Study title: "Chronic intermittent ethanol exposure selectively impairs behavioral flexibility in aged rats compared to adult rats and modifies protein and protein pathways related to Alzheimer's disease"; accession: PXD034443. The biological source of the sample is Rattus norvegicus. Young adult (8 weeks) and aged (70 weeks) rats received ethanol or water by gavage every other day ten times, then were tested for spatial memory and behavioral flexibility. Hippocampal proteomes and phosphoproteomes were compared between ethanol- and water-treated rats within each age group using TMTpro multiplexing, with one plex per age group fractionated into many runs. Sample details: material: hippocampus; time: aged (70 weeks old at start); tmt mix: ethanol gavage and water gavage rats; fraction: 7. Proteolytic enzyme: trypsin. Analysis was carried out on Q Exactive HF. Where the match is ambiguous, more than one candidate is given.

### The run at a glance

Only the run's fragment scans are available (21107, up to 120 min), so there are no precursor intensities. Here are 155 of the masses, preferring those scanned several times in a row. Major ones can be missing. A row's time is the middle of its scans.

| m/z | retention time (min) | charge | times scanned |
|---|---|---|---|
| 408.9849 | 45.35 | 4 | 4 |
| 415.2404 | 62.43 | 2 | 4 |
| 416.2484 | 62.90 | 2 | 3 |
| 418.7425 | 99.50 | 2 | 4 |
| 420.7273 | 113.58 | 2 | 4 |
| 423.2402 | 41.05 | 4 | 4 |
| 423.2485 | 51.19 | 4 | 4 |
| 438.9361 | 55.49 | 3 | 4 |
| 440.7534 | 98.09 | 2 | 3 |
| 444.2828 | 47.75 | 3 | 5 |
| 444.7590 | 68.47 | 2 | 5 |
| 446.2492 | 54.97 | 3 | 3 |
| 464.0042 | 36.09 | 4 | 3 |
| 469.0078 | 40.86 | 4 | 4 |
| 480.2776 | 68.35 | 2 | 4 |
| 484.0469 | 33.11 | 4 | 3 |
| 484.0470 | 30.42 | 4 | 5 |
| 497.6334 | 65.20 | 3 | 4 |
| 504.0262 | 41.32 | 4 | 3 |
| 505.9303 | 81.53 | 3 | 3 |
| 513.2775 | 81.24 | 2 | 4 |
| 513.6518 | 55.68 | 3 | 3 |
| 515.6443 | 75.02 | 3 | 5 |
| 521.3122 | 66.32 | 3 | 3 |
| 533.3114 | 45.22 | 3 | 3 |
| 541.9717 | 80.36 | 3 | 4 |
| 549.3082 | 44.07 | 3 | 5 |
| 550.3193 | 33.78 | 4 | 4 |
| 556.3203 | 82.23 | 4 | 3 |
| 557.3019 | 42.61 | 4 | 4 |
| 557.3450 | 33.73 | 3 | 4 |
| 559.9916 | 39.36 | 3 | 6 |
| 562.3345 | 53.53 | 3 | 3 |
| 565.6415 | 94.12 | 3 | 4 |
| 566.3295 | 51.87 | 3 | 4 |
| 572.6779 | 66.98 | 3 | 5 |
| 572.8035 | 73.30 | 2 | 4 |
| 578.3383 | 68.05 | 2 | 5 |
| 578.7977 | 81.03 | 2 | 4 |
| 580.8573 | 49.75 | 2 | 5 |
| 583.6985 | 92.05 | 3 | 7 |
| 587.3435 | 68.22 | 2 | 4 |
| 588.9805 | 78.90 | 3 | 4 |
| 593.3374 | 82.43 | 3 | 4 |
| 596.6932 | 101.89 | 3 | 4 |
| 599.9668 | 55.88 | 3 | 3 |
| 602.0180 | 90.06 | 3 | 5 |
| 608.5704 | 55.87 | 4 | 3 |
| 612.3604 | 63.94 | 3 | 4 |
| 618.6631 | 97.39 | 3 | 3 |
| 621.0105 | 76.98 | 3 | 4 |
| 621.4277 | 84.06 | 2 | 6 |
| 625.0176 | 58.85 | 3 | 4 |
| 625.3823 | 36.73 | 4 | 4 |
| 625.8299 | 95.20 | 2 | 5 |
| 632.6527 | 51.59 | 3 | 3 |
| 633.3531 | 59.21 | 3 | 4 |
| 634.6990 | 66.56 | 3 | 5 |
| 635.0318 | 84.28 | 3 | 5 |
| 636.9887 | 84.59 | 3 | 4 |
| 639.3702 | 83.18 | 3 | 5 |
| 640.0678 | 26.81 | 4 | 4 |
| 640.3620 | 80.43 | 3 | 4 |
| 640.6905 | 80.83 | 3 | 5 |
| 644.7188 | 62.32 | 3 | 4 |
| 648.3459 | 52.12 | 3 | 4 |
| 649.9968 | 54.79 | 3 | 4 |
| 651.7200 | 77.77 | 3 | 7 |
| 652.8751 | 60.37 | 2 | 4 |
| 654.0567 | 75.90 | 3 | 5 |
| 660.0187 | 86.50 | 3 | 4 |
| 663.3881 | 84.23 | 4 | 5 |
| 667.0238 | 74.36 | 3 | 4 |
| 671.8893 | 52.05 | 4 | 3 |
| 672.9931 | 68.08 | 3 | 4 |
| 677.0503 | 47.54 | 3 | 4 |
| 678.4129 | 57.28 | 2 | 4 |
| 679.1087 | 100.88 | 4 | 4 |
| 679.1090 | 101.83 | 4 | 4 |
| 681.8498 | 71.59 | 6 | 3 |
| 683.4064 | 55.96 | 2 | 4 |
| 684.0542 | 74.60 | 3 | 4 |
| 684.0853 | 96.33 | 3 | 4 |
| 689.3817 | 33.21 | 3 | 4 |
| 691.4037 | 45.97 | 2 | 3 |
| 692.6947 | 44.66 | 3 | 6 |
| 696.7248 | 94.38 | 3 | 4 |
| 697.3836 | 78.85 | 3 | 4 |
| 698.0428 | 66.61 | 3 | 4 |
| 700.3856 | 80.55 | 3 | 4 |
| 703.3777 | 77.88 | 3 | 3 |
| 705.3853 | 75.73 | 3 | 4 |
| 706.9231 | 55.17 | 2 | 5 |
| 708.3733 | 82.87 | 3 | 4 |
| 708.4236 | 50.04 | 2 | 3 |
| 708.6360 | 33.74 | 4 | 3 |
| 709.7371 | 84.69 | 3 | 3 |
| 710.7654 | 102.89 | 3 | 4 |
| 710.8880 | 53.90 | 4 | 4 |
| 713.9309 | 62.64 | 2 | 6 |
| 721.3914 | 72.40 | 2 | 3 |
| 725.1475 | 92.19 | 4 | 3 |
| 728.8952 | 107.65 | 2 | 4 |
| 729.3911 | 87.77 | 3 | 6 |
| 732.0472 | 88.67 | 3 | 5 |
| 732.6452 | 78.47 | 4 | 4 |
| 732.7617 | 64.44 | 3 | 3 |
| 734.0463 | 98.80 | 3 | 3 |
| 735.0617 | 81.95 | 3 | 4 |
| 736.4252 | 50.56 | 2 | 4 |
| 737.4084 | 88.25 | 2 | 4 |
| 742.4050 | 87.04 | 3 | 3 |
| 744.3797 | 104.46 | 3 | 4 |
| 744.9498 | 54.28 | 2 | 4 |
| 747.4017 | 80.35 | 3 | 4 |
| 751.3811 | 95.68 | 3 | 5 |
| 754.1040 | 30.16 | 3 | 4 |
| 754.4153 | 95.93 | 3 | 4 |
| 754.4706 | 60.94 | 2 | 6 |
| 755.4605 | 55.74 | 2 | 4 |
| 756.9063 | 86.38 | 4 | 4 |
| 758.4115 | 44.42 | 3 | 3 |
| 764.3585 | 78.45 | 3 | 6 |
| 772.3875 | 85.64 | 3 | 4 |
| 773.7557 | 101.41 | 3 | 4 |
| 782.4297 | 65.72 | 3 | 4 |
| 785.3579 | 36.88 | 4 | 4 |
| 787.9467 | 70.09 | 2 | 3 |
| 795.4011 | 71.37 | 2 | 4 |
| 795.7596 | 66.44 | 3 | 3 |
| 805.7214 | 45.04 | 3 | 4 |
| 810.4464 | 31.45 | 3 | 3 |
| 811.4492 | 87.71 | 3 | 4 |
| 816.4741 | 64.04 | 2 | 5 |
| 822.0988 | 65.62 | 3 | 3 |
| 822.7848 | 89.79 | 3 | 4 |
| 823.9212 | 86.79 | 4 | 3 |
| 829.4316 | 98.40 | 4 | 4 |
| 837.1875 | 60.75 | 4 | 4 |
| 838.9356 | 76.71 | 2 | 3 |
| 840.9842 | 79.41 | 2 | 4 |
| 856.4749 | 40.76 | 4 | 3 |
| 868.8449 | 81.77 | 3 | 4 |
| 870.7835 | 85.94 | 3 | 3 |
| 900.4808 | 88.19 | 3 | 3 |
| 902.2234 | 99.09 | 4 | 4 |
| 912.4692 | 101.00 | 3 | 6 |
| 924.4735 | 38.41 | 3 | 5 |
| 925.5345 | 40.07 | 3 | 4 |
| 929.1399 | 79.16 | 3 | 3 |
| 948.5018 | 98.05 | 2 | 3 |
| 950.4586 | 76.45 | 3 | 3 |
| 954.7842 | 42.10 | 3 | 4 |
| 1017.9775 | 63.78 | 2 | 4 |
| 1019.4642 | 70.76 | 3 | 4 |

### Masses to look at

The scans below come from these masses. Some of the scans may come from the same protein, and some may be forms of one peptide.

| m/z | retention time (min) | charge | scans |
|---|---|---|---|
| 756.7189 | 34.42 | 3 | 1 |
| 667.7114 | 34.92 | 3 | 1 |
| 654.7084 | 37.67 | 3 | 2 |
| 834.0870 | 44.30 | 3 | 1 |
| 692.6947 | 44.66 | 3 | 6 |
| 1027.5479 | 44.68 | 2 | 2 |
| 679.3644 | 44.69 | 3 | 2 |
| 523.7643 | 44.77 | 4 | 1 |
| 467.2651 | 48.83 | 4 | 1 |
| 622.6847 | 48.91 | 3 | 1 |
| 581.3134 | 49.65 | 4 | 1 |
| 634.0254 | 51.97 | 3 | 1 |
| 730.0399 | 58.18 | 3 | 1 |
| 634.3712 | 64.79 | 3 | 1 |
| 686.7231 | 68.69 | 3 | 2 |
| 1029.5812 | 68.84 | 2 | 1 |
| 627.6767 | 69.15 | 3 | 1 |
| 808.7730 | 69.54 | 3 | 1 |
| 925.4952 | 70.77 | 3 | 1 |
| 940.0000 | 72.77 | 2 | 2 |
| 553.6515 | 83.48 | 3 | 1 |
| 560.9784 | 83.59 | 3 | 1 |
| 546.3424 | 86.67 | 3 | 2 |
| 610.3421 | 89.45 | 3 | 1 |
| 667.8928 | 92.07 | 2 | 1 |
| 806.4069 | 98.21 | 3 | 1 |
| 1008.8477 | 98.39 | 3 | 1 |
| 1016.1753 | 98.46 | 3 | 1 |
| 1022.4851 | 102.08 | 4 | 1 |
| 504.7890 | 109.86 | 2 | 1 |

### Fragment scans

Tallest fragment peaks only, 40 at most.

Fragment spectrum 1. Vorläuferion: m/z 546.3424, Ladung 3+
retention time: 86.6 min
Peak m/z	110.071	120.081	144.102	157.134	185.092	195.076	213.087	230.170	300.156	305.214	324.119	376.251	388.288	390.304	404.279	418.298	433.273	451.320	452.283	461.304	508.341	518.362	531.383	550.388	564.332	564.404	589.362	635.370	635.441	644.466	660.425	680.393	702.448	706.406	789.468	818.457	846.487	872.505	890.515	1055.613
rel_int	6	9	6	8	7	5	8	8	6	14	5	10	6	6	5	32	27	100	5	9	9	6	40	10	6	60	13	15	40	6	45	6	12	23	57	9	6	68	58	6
Candidate: (tmtpro)-VQGILEELK(tmtpro)
How sure: almost certain
Interpreted peaks: 305.214 intact tag, 404.279 b1, 451.320 y1, 564.404 y2, 589.362 b3, 702.448 b4, 1055.613 b7-H2O

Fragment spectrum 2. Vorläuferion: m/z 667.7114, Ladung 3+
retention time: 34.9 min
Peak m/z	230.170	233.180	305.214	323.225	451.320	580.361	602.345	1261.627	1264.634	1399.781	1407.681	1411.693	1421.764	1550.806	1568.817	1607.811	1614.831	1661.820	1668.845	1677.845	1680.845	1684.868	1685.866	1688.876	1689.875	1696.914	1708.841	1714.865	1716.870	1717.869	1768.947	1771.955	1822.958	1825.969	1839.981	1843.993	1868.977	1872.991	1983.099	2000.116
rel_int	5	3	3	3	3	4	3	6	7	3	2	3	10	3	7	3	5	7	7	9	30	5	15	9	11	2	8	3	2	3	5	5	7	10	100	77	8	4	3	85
Candidate: (tmtpro)-K(tmtpro)GYNVNDEK(tmtpro) + a sodium ion in place of a proton (+21.982 Da) (site open)
How sure: less likely
Interpreted peaks: 305.214 intact tag, 451.320 y1, 602.345 y2, 1399.781 b7, 1550.806 b8

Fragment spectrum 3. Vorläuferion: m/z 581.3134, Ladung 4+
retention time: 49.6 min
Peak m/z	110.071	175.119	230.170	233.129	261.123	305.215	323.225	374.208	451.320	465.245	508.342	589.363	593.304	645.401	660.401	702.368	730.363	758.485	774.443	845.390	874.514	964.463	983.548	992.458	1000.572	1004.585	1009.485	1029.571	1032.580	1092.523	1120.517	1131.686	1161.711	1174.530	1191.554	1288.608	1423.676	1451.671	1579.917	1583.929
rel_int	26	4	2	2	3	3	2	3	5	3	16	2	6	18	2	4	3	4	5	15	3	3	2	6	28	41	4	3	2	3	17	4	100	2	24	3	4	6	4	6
Candidate: (tmtpro)-C(cam)QHDFQAPYLLHGK(tmtpro)
How sure: almost certain
Interpreted peaks: 110.071 imm H, 233.129 int. PY-CO, 261.123 int. PY, 305.215 intact tag, 374.208 int. PYL, 451.320 y1, 465.245 b1, 508.342 y2, 593.304 b2, 645.401 y3, 702.368 a3, 730.363 b3, 758.485 y4, 845.390 b4, 964.463 a5, 992.458 b5, 1092.523 a6, 1120.517 b6, 1131.686 y7, 1174.530 b7-NH3, 1191.554 b7, 1288.608 b8, 1423.676 a9, 1451.671 b9

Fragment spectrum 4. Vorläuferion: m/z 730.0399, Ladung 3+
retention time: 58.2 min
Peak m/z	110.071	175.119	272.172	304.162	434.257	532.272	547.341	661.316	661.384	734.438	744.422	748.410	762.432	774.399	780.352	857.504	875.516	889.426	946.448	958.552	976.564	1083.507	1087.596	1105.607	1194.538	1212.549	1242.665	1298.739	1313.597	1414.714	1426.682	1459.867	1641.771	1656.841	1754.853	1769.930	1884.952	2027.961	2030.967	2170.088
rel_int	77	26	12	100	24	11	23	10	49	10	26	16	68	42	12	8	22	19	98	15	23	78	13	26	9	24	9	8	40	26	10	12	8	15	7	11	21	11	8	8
Candidate: (tmtpro)-EINTLTEHGDLELDER
How sure: almost certain
Interpreted peaks: 110.071 imm H, 175.119 y1, 304.162 y2, 434.257 b1, 532.272 y4, 547.341 b2, 661.316 y5, 661.384 b3, 734.438 a4, 744.422 b4-H2O, 762.432 b4, 774.399 y6, 857.504 b5-H2O, 875.516 b5, 889.426 y7, 946.448 y8, 958.552 b6-H2O, 976.564 b6, 1083.507 y9, 1087.596 b7-H2O, 1105.607 b7, 1194.538 y10-H2O, 1212.549 y10, 1242.665 b8, 1313.597 y11, 1414.714 b10, 1426.682 y12, 1641.771 y14, 1656.841 b12, 1754.853 y15, 1769.930 b13, 1884.952 b14

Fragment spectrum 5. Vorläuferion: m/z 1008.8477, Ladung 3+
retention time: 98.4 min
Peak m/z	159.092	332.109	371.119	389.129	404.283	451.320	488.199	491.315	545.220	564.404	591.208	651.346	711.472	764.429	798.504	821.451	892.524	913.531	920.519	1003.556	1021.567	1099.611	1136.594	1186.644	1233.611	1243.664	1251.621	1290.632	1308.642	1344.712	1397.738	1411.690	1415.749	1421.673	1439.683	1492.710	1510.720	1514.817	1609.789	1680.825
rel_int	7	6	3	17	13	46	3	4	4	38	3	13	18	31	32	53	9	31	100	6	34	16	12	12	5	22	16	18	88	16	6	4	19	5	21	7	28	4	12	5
Candidate: (tmtpro)-VSC(cam)LGVTDDGMAVATGSWDSFLK(tmtpro)
How sure: almost certain
Interpreted peaks: 159.092 imm W, 332.109 int. TDD, 389.129 int. TDDG, 404.283 b1, 451.320 y1, 491.315 b2, 564.404 y2, 651.346 b3, 711.472 y3, 764.429 b4, 798.504 y4, 821.451 b5, 892.524 a6, 913.531 y5, 920.519 b6, 1003.556 b7-H2O, 1021.567 b7, 1099.611 y6, 1136.594 b8, 1186.644 y7, 1233.611 b9-H2O, 1243.664 y8, 1251.621 b9, 1290.632 b10-H2O, 1308.642 b10, 1344.712 y9, 1397.738 y10-H2O, 1411.690 a11, 1415.749 y10, 1421.673 b11-H2O, 1439.683 b11, 1492.710 b12-H2O, 1510.720 b12, 1514.817 y11, 1609.789 b13, 1680.825 b14

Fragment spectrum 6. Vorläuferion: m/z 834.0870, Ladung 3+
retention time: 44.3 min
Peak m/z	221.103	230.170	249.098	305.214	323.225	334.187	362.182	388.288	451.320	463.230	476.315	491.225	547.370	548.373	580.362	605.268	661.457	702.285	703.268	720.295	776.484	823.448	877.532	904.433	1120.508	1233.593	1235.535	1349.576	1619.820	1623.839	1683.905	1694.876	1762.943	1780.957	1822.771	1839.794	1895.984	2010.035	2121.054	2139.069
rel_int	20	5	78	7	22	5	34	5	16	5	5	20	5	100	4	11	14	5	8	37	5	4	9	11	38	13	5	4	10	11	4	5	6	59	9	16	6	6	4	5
Candidate: (tmtpro)-QHLEN(-nh3)DPGSNEDTDIPK(tmtpro)
How sure: less likely
Lower-ranked matches: (tmtpro)-QHLENDPGSN(-nh3)EDTDIPK(tmtpro) - less likely; (tmtpro)-Q(-nh3)HLENDPGSNEDTDIPK(tmtpro) - less likely
Localization is not certain.
Interpreted peaks for the first candidate: 305.214 intact tag, 451.320 y1, 548.373 y2, 661.457 y3, 776.484 y4, 877.532 y5, 1822.771 b14-NH3, 1839.794 b14

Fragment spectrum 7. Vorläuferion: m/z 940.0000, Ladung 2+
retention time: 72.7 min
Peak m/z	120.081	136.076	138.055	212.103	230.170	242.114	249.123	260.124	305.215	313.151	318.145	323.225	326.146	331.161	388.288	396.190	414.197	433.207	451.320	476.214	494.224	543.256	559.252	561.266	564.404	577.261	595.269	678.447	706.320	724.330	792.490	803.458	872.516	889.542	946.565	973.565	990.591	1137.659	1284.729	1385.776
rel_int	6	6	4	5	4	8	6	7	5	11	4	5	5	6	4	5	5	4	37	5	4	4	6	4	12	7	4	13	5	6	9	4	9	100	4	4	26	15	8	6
Candidate: TGTAYTFFTPNNIK(tmtpro)
How sure: almost certain
Interpreted peaks: 120.081 imm F, 136.076 imm Y, 212.103 int. PN, 242.114 b3-H2O, 249.123 int. TF, 260.124 b3, 305.215 intact tag, 313.151 b4-H2O, 326.146 int. PNN, 331.161 b4, 396.190 int. TFF, 451.320 y1, 476.214 b5-H2O, 494.224 b5, 559.252 int. YTFF, 564.404 y2, 577.261 b6-H2O, 595.269 b6, 678.447 y3, 724.330 b7-H2O, 792.490 y4, 872.516 y5-NH3, 889.542 y5, 973.565 y6-NH3, 990.591 y6, 1137.659 y7, 1284.729 y8, 1385.776 y9

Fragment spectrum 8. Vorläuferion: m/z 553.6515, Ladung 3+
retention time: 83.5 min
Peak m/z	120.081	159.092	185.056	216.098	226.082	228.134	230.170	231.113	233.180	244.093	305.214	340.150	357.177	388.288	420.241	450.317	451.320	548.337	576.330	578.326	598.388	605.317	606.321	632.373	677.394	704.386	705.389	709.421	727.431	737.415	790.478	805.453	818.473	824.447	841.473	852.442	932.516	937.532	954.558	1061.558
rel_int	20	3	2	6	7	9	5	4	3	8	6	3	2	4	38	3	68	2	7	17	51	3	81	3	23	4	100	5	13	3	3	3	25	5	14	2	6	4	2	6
Candidate: (tmtpro)-DWVLNEFK(tmtpro)
How sure: almost certain
Interpreted peaks: 120.081 imm F, 159.092 imm W, 216.098 int. NE-CO, 226.082 int. NE-H2O, 228.134 int. LN, 244.093 int. NE, 305.214 intact tag, 357.177 int. LNE, 420.241 b1, 451.320 y1, 578.326 a2, 598.388 y2, 606.321 b2, 677.394 a3, 705.389 b3, 709.421 y3-H2O, 727.431 y3, 790.478 a4, 818.473 b4, 824.447 y4-NH3, 841.473 y4, 932.516 b5, 937.532 y5-NH3, 954.558 y5, 1061.558 b6

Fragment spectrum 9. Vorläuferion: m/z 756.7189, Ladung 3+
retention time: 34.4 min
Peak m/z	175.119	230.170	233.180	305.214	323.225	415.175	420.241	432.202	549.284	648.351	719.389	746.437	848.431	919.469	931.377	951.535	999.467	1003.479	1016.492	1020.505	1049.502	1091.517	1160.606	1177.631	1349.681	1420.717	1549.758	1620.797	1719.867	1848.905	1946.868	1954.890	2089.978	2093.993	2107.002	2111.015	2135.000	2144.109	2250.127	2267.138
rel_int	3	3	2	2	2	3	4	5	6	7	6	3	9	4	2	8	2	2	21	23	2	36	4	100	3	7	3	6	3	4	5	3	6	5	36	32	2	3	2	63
Candidate: (tmtpro)-DEVAEAGDPESK(tmtpro)PC(cam)R
How sure: almost certain
Interpreted peaks: 175.119 y1, 305.214 intact tag, 415.175 y3-NH3, 420.241 b1, 432.202 y3, 549.284 b2, 648.351 b3, 719.389 b4, 746.437 int. PESK(tmtpro), 848.431 b5, 919.469 b6, 951.535 y5, 1091.517 b8, 1160.606 y7-NH3, 1177.631 y7, 1349.681 y9, 1420.717 y10, 1549.758 y11, 1620.797 y12, 1719.867 y13, 1848.905 y14

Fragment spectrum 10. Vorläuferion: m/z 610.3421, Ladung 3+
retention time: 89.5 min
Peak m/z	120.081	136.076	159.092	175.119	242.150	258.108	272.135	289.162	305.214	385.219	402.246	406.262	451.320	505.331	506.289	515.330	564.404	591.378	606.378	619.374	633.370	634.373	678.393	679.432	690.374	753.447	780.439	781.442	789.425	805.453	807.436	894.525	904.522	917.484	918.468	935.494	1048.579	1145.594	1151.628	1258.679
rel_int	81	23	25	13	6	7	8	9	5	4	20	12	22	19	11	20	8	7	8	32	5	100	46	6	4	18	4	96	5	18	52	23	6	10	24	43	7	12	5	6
Candidate: (tmtpro)-TVEFLQEYIINR
How sure: almost certain
Interpreted peaks: 120.081 imm F, 136.076 imm Y, 175.119 y1, 242.150 int. LQ, 258.108 int. QE, 272.135 y2-NH3, 289.162 y2, 305.214 intact tag, 385.219 y3-NH3, 402.246 y3, 406.262 b1, 505.331 b2, 515.330 y4, 606.378 a3, 634.373 b3, 678.393 y5, 753.447 a4, 781.442 b4, 789.425 y6-H2O, 807.436 y6, 894.525 b5, 917.484 y7-H2O, 918.468 y7-NH3, 935.494 y7, 1048.579 y8, 1151.628 b7
Probable co-eluting peptide: (tmtpro)-SNIWVAGDAAC(cam)FYDIK(tmtpro)/4 at m/z 610.32, with 451.320 y1, 506.289 b2, 564.404 y2, 619.374 b3, 679.432 y3, 805.453 b4, 904.522 b5

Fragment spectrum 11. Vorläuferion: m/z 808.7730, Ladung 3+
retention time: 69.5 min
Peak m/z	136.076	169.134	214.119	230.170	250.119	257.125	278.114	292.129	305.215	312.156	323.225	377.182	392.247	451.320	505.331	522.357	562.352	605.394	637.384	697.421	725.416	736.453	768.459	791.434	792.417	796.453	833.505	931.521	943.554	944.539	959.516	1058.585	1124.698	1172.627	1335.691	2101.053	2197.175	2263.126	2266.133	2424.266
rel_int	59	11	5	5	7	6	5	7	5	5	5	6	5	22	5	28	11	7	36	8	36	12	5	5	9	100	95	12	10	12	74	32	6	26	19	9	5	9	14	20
Candidate: (tmtpro)-SLGYAYVNYQQPVDAK(tmtpro)
How sure: almost certain
Interpreted peaks: 136.076 imm Y, 214.119 int. VN, 250.119 int. NY-CO, 257.125 int. QQ, 278.114 int. NY, 292.129 int. YQ, 305.215 intact tag, 312.156 int. PVD, 377.182 int. YVN, 392.247 b1, 451.320 y1, 505.331 b2, 522.357 y2, 562.352 b3, 637.384 y3, 697.421 a4, 725.416 b4, 736.453 y4, 768.459 a5, 796.453 b5, 833.505 y5, 931.521 a6, 943.554 y6-H2O, 944.539 y6-NH3, 959.516 b6, 1058.585 b7, 1172.627 b8, 1335.691 b9

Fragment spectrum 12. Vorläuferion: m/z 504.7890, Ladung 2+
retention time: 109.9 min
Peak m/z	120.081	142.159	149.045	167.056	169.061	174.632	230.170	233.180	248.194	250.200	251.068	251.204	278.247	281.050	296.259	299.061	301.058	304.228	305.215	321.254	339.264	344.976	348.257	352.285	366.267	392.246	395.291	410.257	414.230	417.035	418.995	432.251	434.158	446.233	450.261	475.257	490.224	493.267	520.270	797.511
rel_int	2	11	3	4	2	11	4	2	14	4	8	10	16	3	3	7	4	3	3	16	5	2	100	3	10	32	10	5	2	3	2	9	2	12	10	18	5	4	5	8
Candidate: unidentified

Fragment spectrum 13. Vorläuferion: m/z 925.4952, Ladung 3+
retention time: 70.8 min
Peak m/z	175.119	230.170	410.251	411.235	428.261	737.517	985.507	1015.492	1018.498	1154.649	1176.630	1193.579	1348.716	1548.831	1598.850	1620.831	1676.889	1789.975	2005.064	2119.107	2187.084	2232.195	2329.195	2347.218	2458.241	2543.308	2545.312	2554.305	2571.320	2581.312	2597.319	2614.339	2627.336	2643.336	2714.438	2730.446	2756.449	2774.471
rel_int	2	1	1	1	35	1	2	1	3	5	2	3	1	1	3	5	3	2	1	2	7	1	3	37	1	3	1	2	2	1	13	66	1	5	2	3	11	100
Candidate: (tmtpro)-K(tmtpro)AC(cam)ADATLSQITNNIDPVGR with a sodium ion in place of a proton (+21.982 Da) (unlocalised)
How sure: highly likely
Interpreted peaks: 175.119 y1, 410.251 y4-H2O, 411.235 y4-NH3, 428.261 y4, 737.517 b1, 985.507 y9, 1176.630 b5, 1348.716 b7, 1548.831 b9, 1598.850 y15, 1676.889 b10, 1789.975 b11, 2005.064 b13, 2119.107 b14, 2232.195 b15, 2329.195 b16-H2O, 2347.218 b16, 2774.471 prec

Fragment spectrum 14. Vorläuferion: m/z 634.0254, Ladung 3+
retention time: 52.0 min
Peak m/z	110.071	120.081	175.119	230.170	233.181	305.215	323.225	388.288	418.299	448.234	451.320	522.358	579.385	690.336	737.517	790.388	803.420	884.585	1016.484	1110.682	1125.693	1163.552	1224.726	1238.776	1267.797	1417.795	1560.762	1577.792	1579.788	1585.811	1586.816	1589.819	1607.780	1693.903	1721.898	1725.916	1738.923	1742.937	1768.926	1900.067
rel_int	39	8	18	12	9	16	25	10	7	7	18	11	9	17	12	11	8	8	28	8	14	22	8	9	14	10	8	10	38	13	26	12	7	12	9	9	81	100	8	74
Candidate: (tmtpro)-K(tmtpro)FPENVEC(cam)LR
How sure: almost certain
Interpreted peaks: 120.081 imm F, 175.119 y1, 305.215 intact tag, 448.234 y3, 737.517 b1, 790.388 y6, 884.585 b2, 1016.484 y8, 1110.682 b4, 1163.552 y9, 1224.726 b5, 1900.067 prec

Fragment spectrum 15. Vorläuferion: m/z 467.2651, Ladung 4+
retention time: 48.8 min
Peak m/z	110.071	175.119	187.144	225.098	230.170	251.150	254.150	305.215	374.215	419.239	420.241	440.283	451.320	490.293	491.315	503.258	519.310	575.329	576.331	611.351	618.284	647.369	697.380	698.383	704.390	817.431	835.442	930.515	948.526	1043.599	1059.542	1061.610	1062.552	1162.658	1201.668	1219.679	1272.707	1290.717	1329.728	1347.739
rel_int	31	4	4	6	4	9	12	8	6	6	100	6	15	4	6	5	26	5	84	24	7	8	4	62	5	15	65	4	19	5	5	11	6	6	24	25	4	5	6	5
Candidate: (tmtpro)-DVGAGTLLHSC(cam)K(tmtpro)
How sure: almost certain
Interpreted peaks: 110.071 imm H, 225.098 int. HS, 251.150 int. LH, 305.215 intact tag, 420.241 b1, 451.320 y1, 491.315 a2, 519.310 b2, 576.331 b3, 611.351 y2, 647.369 b4, 698.383 y3, 704.390 b5, 817.431 y4-H2O, 835.442 y4, 930.515 y5-H2O, 948.526 y5, 1043.599 y6-H2O, 1061.610 y6, 1162.658 y7, 1201.668 y8-H2O, 1219.679 y8, 1272.707 y9-H2O, 1290.717 y9, 1329.728 y10-H2O, 1347.739 y10

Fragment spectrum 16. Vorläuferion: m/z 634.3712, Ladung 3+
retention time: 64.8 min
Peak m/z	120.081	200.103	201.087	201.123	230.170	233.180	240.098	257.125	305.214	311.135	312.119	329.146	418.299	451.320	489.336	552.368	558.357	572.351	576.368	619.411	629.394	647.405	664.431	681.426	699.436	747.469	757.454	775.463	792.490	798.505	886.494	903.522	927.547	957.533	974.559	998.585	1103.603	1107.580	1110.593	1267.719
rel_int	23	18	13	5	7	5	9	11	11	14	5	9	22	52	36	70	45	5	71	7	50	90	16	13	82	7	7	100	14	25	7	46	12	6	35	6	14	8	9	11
Candidate: (tmtpro)-LASAQQAEVFTK(tmtpro)
How sure: almost certain
Interpreted peaks: 120.081 imm F, 200.103 int. AQ, 201.087 int. AE, 257.125 int. QQ, 305.214 intact tag, 311.135 int. QAE-H2O, 329.146 int. QAE, 418.299 b1, 451.320 y1, 489.336 b2, 552.368 y2, 558.357 b3-H2O, 576.368 b3, 619.411 a4, 629.394 b4-H2O, 647.405 b4, 681.426 y3-H2O, 699.436 y3, 747.469 a5, 757.454 b5-H2O, 775.463 b5, 798.505 y4, 886.494 b6-NH3, 903.522 b6, 927.547 y5, 957.533 b7-NH3, 974.559 b7, 998.585 y6, 1103.603 b8

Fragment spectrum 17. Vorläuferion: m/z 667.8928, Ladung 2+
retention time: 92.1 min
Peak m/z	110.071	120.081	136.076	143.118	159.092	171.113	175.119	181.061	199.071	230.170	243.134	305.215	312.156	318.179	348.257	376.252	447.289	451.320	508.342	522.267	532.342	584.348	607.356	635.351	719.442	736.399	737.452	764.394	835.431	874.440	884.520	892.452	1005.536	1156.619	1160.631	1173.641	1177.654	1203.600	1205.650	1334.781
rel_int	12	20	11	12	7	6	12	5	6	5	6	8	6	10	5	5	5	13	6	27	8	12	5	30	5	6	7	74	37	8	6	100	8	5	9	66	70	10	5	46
Candidate: (tmtpro)-AFLTFLYR
How sure: highly likely
Interpreted peaks: 120.081 imm F, 136.076 imm Y, 175.119 y1, 305.215 intact tag, 348.257 a1, 376.252 b1, 719.442 b4-H2O, 737.452 b4, 884.520 b5, 1334.781 prec

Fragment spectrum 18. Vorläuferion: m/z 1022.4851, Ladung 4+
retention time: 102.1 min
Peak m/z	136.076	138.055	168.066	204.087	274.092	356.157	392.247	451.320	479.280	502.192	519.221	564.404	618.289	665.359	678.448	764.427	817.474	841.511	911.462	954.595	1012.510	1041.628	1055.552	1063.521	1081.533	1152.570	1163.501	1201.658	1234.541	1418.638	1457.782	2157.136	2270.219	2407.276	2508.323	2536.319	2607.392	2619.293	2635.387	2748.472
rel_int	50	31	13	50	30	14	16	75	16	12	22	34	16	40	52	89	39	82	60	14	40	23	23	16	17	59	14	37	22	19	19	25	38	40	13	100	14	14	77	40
Candidate: (tmtpro)-SSWVM(ox)TC(triox)AYAPSGNYVAC(cam)GGLDNIC(cam)SIYNLK(tmtpro)
How sure: highly likely
Interpreted peaks: 136.076 imm Y, 356.157 int. PSGN, 392.247 b1, 451.320 y1, 479.280 b2, 519.221 int. PSGNY, 564.404 y2, 618.289 int. PSGNYV, 665.359 b3, 678.448 y3, 764.427 b4, 841.511 y4, 911.462 b5, 954.595 y5, 1012.510 b6, 1041.628 y6, 1163.501 b7, 1201.658 y7, 1234.541 b8, 2619.293 y21

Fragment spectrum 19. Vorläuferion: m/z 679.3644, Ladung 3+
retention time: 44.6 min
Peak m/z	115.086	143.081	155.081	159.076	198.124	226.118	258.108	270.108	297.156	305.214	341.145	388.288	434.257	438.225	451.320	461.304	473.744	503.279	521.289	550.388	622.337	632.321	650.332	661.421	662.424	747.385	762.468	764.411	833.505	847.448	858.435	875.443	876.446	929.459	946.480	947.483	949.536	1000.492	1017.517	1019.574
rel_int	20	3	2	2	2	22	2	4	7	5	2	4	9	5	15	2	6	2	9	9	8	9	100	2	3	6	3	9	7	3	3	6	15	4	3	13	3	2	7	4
Candidate: (tmtpro)-ESEPQAAADATE(-h2o)VK(tmtpro)
How sure: about even
Lower-ranked matches: (tmtpro)-ESEPQAAADAT(-h2o)EVK(tmtpro) - less likely
Localization is not certain.
Interpreted peaks for the first candidate: 115.086 int. AA-CO, 143.081 int. AA, 198.124 int. PQ-CO, 226.118 int. PQ, 258.108 int. AAD, 297.156 int. PQA, 305.214 intact tag, 434.257 b1, 451.320 y1, 503.279 b2-H2O, 521.289 b2, 550.388 y2, 622.337 a3, 632.321 b3-H2O, 650.332 b3, 661.421 y3, 747.385 b4, 762.468 y4, 833.505 y5, 847.448 a5, 875.443 b5, 929.459 b6-NH3, 946.480 b6, 1000.492 b7-NH3, 1017.517 b7, 1019.574 y7

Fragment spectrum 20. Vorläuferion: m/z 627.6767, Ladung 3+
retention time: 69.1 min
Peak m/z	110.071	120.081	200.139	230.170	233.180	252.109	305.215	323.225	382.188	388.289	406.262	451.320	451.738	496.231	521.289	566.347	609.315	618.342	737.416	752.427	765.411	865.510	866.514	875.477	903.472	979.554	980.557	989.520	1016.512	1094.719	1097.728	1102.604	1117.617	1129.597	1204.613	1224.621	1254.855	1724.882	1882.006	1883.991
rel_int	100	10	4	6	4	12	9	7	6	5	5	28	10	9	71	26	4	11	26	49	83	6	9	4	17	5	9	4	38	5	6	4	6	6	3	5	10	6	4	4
Candidate: (tmtpro)-TDPFHNIWDK(tmtpro)
How sure: almost certain
Interpreted peaks: 110.071 imm H, 120.081 imm F, 252.109 int. HN, 305.215 intact tag, 382.188 int. PFH, 406.262 b1, 451.320 y1, 451.738 b5^2+, 496.231 int. PFHN, 521.289 b2, 566.347 y2, 609.315 int. PFHNI, 618.342 b3, 737.416 a4, 752.427 y3, 765.411 b4, 865.510 y4, 979.554 y5, 1016.512 b6, 1129.597 b7

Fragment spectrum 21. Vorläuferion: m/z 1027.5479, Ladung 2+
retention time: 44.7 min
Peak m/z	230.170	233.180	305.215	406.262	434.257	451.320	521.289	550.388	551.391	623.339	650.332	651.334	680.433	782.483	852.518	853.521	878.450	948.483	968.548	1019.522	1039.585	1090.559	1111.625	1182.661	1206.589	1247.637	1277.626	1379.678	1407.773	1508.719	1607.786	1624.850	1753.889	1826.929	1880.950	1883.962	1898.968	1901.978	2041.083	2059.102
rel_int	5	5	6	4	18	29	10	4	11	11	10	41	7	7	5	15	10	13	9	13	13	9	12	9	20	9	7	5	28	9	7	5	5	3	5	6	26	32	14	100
Candidate: (tmtpro)-ESEPQAAADATEVK(tmtpro)
How sure: highly likely
Interpreted peaks: 305.215 intact tag, 406.262 a1, 434.257 b1, 451.320 y1, 521.289 b2, 550.388 y2, 650.332 b3

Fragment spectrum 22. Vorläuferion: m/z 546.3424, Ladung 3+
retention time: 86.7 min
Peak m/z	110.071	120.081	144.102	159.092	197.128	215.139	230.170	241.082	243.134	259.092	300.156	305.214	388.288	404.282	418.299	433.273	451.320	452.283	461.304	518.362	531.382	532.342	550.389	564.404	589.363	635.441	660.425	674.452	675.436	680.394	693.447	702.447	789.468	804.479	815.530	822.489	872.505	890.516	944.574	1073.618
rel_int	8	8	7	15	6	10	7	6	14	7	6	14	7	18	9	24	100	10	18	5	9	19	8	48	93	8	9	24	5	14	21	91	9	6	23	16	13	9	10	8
The same precursor as scan 1 and at about the same time. Shared peaks include that scan's b1, b3, b4, y1 and y2.
Candidate: (tmtpro)-VQGILEELK(tmtpro)
How sure: almost certain
Interpreted peaks: 215.139 int. LE-CO, 241.082 int. EE-H2O, 243.134 int. LE, 259.092 int. EE, 305.214 intact tag, 404.282 b1, 451.320 y1, 532.342 b2, 564.404 y2, 589.363 b3, 674.452 a4, 675.436 y3-H2O, 693.447 y3, 702.447 b4, 804.479 y4-H2O, 815.530 b5, 822.489 y4, 944.574 b6, 1073.618 b7

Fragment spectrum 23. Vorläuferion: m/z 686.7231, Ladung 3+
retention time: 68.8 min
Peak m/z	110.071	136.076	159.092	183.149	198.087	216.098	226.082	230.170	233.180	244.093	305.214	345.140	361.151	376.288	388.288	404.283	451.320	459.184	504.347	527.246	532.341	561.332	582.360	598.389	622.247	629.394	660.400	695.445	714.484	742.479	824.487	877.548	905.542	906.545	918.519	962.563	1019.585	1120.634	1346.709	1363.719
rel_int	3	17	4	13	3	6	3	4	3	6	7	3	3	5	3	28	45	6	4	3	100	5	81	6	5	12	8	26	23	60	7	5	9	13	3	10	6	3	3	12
Candidate: (tmtpro)-VQPIYGGTNEIMK(tmtpro)
How sure: almost certain
Interpreted peaks: 136.076 imm Y, 198.087 int. TN-H2O, 216.098 int. TN, 226.082 int. NE-H2O, 244.093 int. NE, 305.214 intact tag, 345.140 int. TNE, 376.288 a1, 404.283 b1, 451.320 y1, 504.347 a2, 532.341 b2, 582.360 y2, 629.394 b3, 695.445 y3, 714.484 a4, 742.479 b4, 824.487 y4, 877.548 a5, 905.542 b5, 962.563 b6, 1019.585 b7, 1120.634 b8, 1363.719 b10

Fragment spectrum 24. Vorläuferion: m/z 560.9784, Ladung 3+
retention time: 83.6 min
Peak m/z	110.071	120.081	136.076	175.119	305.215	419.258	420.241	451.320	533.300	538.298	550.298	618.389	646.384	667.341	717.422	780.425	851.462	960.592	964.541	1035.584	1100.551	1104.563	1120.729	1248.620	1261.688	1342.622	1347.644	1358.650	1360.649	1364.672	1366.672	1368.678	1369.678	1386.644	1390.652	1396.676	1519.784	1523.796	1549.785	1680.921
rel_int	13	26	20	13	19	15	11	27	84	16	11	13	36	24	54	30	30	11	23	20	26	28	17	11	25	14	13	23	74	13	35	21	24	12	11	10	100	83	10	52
Candidate: unidentified

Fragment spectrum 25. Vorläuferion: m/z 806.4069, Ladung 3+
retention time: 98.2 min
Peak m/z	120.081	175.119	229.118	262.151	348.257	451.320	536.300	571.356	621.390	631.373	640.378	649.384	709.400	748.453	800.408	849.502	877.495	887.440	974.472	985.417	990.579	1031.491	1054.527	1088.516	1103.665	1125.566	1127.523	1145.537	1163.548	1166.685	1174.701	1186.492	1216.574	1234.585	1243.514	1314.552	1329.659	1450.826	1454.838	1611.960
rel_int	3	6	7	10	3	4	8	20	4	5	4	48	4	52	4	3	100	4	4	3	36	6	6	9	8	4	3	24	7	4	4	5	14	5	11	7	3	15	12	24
Candidate: (tmtpro)-SGSIVELLAGGGSSC(cam)S(ph)PVLSR
How sure: almost certain
Interpreted peaks: 175.119 y1, 229.118 int. VE, 262.151 y2, 536.300 b3, 571.356 y5, 621.390 a4, 631.373 b4-H2O, 640.378 y6-H3PO4, 649.384 b4, 748.453 b5, 800.408 prec-H2O^3+, 849.502 a6, 877.495 b6, 887.440 y8-H3PO4, 974.472 y9-H3PO4, 985.417 y8, 990.579 b7, 1031.491 y10-H3PO4, 1088.516 y11-H3PO4, 1103.665 b8, 1145.537 y12-H3PO4, 1174.701 b9, 1186.492 y11, 1216.574 y13-H3PO4, 1243.514 y12, 1314.552 y13, 1329.659 y14-H3PO4

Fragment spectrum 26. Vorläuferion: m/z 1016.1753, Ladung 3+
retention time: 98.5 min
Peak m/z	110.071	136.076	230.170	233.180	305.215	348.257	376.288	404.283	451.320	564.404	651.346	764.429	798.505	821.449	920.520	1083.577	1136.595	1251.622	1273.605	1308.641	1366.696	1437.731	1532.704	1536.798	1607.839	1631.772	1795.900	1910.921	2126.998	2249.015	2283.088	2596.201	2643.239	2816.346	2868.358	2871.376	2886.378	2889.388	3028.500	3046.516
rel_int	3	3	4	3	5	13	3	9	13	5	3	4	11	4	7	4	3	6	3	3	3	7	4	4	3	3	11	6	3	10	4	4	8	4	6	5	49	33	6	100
Candidate: unknown

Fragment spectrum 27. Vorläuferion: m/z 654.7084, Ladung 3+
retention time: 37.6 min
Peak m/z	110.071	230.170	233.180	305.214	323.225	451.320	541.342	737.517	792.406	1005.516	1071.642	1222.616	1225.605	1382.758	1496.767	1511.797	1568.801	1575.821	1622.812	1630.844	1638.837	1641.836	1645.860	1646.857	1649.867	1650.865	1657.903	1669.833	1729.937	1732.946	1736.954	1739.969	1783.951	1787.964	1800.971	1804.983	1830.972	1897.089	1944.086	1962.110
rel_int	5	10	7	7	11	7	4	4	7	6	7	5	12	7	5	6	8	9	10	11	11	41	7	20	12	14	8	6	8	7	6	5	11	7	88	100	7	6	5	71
Candidate: (tmtpro)-K(tmtpro)GYNVN(-nh3)DEK(tmtpro)
How sure: less likely
Interpreted peaks: 305.214 intact tag, 451.320 y1, 737.517 b1, 792.406 y4, 1005.516 y6, 1071.642 b4, 1225.605 y8, 1382.758 b7, 1511.797 b8, 1962.110 prec

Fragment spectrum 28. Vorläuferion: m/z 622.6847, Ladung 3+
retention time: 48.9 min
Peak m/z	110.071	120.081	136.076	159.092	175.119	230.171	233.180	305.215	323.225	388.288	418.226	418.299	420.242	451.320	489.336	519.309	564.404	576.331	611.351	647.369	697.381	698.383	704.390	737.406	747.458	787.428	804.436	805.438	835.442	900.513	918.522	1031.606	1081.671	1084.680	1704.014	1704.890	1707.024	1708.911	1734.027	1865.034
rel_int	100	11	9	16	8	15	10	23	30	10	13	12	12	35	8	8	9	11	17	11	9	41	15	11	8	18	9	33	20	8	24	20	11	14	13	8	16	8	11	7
Same neutral mass as scan 15, at another charge and at about the same time. Shared peaks include that scan's b2, b3, b4, b5, y1, y2, y3 and y4.
Candidate: (tmtpro)-DVGAGTLLHSC(cam)K(tmtpro)
How sure: almost certain
Interpreted peaks: 110.071 imm H, 305.215 intact tag, 418.226 y4^2+, 420.242 b1, 451.320 y1, 519.309 b2, 576.331 b3, 611.351 y2, 647.369 b4, 698.383 y3, 704.390 b5, 787.428 b6-H2O, 805.438 b6, 835.442 y4, 900.513 b7-H2O, 918.522 b7, 1031.606 b8

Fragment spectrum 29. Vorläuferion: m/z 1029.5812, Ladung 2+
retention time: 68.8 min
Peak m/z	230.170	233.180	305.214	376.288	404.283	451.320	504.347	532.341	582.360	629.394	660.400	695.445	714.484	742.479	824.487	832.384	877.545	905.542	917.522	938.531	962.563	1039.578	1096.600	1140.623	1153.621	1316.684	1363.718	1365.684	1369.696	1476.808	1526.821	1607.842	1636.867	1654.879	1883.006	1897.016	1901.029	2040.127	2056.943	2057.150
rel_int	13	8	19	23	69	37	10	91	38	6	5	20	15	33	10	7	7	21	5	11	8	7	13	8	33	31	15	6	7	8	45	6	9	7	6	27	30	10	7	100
The same neutral mass as scan 23, at another charge and at about the same time. Recurring here: scan 23's b4, b5, b6, b10, y1, y2, y3 and y4.
Candidate: (tmtpro)-VQPIYGGTNEIMK(tmtpro)
How sure: almost certain
Interpreted peaks: 305.214 intact tag, 376.288 a1, 404.283 b1, 451.320 y1, 504.347 a2, 532.341 b2, 582.360 y2, 629.394 b3, 695.445 y3, 714.484 a4, 742.479 b4, 824.487 y4, 877.545 a5, 905.542 b5, 938.531 y5, 962.563 b6, 1039.578 y6, 1096.600 y7, 1153.621 y8, 1316.684 y9, 1363.718 b10, 1476.808 b11, 1526.821 y11, 1607.842 b12, 1636.867 y12-H2O, 1654.879 y12

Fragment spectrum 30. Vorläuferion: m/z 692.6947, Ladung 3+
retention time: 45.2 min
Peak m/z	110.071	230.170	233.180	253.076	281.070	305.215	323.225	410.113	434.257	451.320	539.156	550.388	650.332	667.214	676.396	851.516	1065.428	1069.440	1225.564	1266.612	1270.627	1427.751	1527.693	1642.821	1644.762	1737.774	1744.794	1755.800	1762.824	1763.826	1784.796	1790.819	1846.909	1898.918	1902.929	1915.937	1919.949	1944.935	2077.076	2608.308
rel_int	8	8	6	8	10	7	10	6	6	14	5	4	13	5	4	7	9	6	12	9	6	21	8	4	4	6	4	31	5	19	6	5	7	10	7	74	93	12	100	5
Candidate: (tmtpro)-ESEPQAAADATEVK(tmtpro) + a sodium ion in place of a proton (+21.982 Da) (site open)
How sure: about even
Interpreted peaks: 305.215 intact tag, 434.257 b1, 451.320 y1, 550.388 y2, 650.332 b3, 851.516 y5, 1225.564 b9, 1642.821 y13

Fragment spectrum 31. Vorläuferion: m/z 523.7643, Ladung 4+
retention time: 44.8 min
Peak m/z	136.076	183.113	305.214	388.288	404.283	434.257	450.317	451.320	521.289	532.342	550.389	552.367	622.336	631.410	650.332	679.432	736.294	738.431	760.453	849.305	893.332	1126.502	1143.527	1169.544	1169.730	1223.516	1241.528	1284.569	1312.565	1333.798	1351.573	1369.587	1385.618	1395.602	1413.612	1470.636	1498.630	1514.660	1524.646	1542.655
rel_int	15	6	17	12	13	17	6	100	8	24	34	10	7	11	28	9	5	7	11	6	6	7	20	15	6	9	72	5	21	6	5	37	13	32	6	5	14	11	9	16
Against scan 21, this peptide measures about 37.95 Da heavier. Recurring here: scan 21's b1, b2, b3, y1 and y2.
Candidate: (tmtpro)-ESEPQAAADATEVK(tmtpro) with a calcium ion in place of two protons (+37.947 Da) (unlocalised)
How sure: highly likely
Interpreted peaks: 305.214 intact tag, 434.257 b1, 451.320 y1, 521.289 b2, 550.389 y2, 622.336 a3, 650.332 b3, 679.432 y3, 1223.516 b9-H2O, 1241.528 b9, 1284.569 a10, 1312.565 b10, 1385.618 a11, 1395.602 b11-H2O, 1413.612 b11, 1514.660 a12, 1524.646 b12-H2O, 1542.655 b12

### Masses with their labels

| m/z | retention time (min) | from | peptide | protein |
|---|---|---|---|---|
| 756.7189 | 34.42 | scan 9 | (tmtpro)-DEVAEAGDPESK(tmtpro)PC(cam)R | Htt |
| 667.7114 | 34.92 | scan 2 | (tmtpro)-K(tmtpro)GYNVNDEK(tmtpro), carrying a sodium ion in place of a proton (+21.982 Da) at an undetermined site (only a guess) | Basp1, if the peptide is right |
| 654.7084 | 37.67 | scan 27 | (tmtpro)-K(tmtpro)GYNVN(-nh3)DEK(tmtpro) (only a guess) | Basp1, if the peptide is right |
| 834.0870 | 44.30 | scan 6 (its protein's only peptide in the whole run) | (tmtpro)-QHLEN(-nh3)DPGSNEDTDIPK(tmtpro) (only a guess) | Txnl1, if the peptide is right (rests on one peptide) |
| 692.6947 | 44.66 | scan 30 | (tmtpro)-ESEPQAAADATEVK(tmtpro), carrying a sodium ion in place of a proton (+21.982 Da) at an undetermined site (only a guess) | Basp1, if the peptide is right |
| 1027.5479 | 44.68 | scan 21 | (tmtpro)-ESEPQAAADATEVK(tmtpro) | Basp1 |
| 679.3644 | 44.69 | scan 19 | (tmtpro)-ESEPQAAADATE(-h2o)VK(tmtpro) (site uncertain) | Basp1 |
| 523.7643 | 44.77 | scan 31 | (tmtpro)-ESEPQAAADATEVK(tmtpro), carrying a calcium ion in place of two protons (+37.947 Da) at an undetermined site | Basp1 |
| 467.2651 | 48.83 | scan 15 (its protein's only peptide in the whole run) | (tmtpro)-DVGAGTLLHSC(cam)K(tmtpro) | Cndp2 (rests on one peptide) |
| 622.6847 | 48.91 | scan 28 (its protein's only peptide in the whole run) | (tmtpro)-DVGAGTLLHSC(cam)K(tmtpro) | Cndp2 (rests on one peptide) |
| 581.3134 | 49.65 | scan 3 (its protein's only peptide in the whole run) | (tmtpro)-C(cam)QHDFQAPYLLHGK(tmtpro) | Micos10 (rests on one peptide) |
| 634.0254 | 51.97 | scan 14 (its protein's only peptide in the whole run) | (tmtpro)-K(tmtpro)FPENVEC(cam)LR | Ift88 (rests on one peptide) |
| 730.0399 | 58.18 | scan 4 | (tmtpro)-EINTLTEHGDLELDER | Zzef1 |
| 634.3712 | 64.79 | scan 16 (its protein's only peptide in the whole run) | (tmtpro)-LASAQQAEVFTK(tmtpro) | Ccdc136 (rests on one peptide) |
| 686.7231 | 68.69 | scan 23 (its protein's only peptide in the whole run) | (tmtpro)-VQPIYGGTNEIMK(tmtpro) | Acadl (rests on one peptide) |
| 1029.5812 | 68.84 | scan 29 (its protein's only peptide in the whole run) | (tmtpro)-VQPIYGGTNEIMK(tmtpro) | Acadl (rests on one peptide) |
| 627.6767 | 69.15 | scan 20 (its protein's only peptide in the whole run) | (tmtpro)-TDPFHNIWDK(tmtpro) | Ptdss2 (rests on one peptide) |
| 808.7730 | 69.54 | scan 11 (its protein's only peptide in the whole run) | (tmtpro)-SLGYAYVNYQQPVDAK(tmtpro) | Pabpc1l2b (rests on one peptide) |
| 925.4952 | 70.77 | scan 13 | (tmtpro)-K(tmtpro)AC(cam)ADATLSQITNNIDPVGR with a sodium ion in place of a proton (+21.982 Da) (unlocalised) | Gnb1 |
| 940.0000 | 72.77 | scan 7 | TGTAYTFFTPNNIK(tmtpro) | Ddx5 |
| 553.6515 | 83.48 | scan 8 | (tmtpro)-DWVLNEFK(tmtpro) | Ddx5 |
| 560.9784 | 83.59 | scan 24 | unknown | - |
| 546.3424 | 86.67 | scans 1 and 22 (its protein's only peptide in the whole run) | (tmtpro)-VQGILEELK(tmtpro) | Las1l (rests on one peptide) |
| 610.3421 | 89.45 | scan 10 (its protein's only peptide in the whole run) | (tmtpro)-TVEFLQEYIINR | Akap8 (rests on one peptide) |
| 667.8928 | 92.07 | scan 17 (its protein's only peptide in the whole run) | (tmtpro)-AFLTFLYR | Dennd4b (rests on one peptide) |
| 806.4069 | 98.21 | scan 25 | (tmtpro)-SGSIVELLAGGGSSC(cam)S(ph)PVLSR | Htt |
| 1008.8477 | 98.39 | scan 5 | (tmtpro)-VSC(cam)LGVTDDGMAVATGSWDSFLK(tmtpro) | Gnb1 (or a close relative) |
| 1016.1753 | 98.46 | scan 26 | unknown | - |
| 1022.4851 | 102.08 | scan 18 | (tmtpro)-SSWVM(ox)TC(triox)AYAPSGNYVAC(cam)GGLDNIC(cam)SIYNLK(tmtpro) | Gnb1 (or a close relative) |
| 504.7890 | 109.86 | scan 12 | unknown | - |

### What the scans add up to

- Scans 5, 13 and 18: 3 peptides of Guanine nucleotide-binding protein G(I)/G(S)/G(T) subunit beta-1 (Gnb1, P54311). These scans cover residues 23-42, 97-127 and 315-337 of its 340 residues. 2 of the peptides could also come from a close relative.
- Scans 7 and 8: 2 peptides of Probable ATP-dependent RNA helicase DDX5 (Ddx5, A0A8I6G4Y3). These scans cover residues 383-390 and 440-453 of its 617 residues.
- Scans 9 and 25: 2 peptides of Huntingtin (Htt, P51111). These scans cover residues 387-407 and 622-636 of its 3110 residues.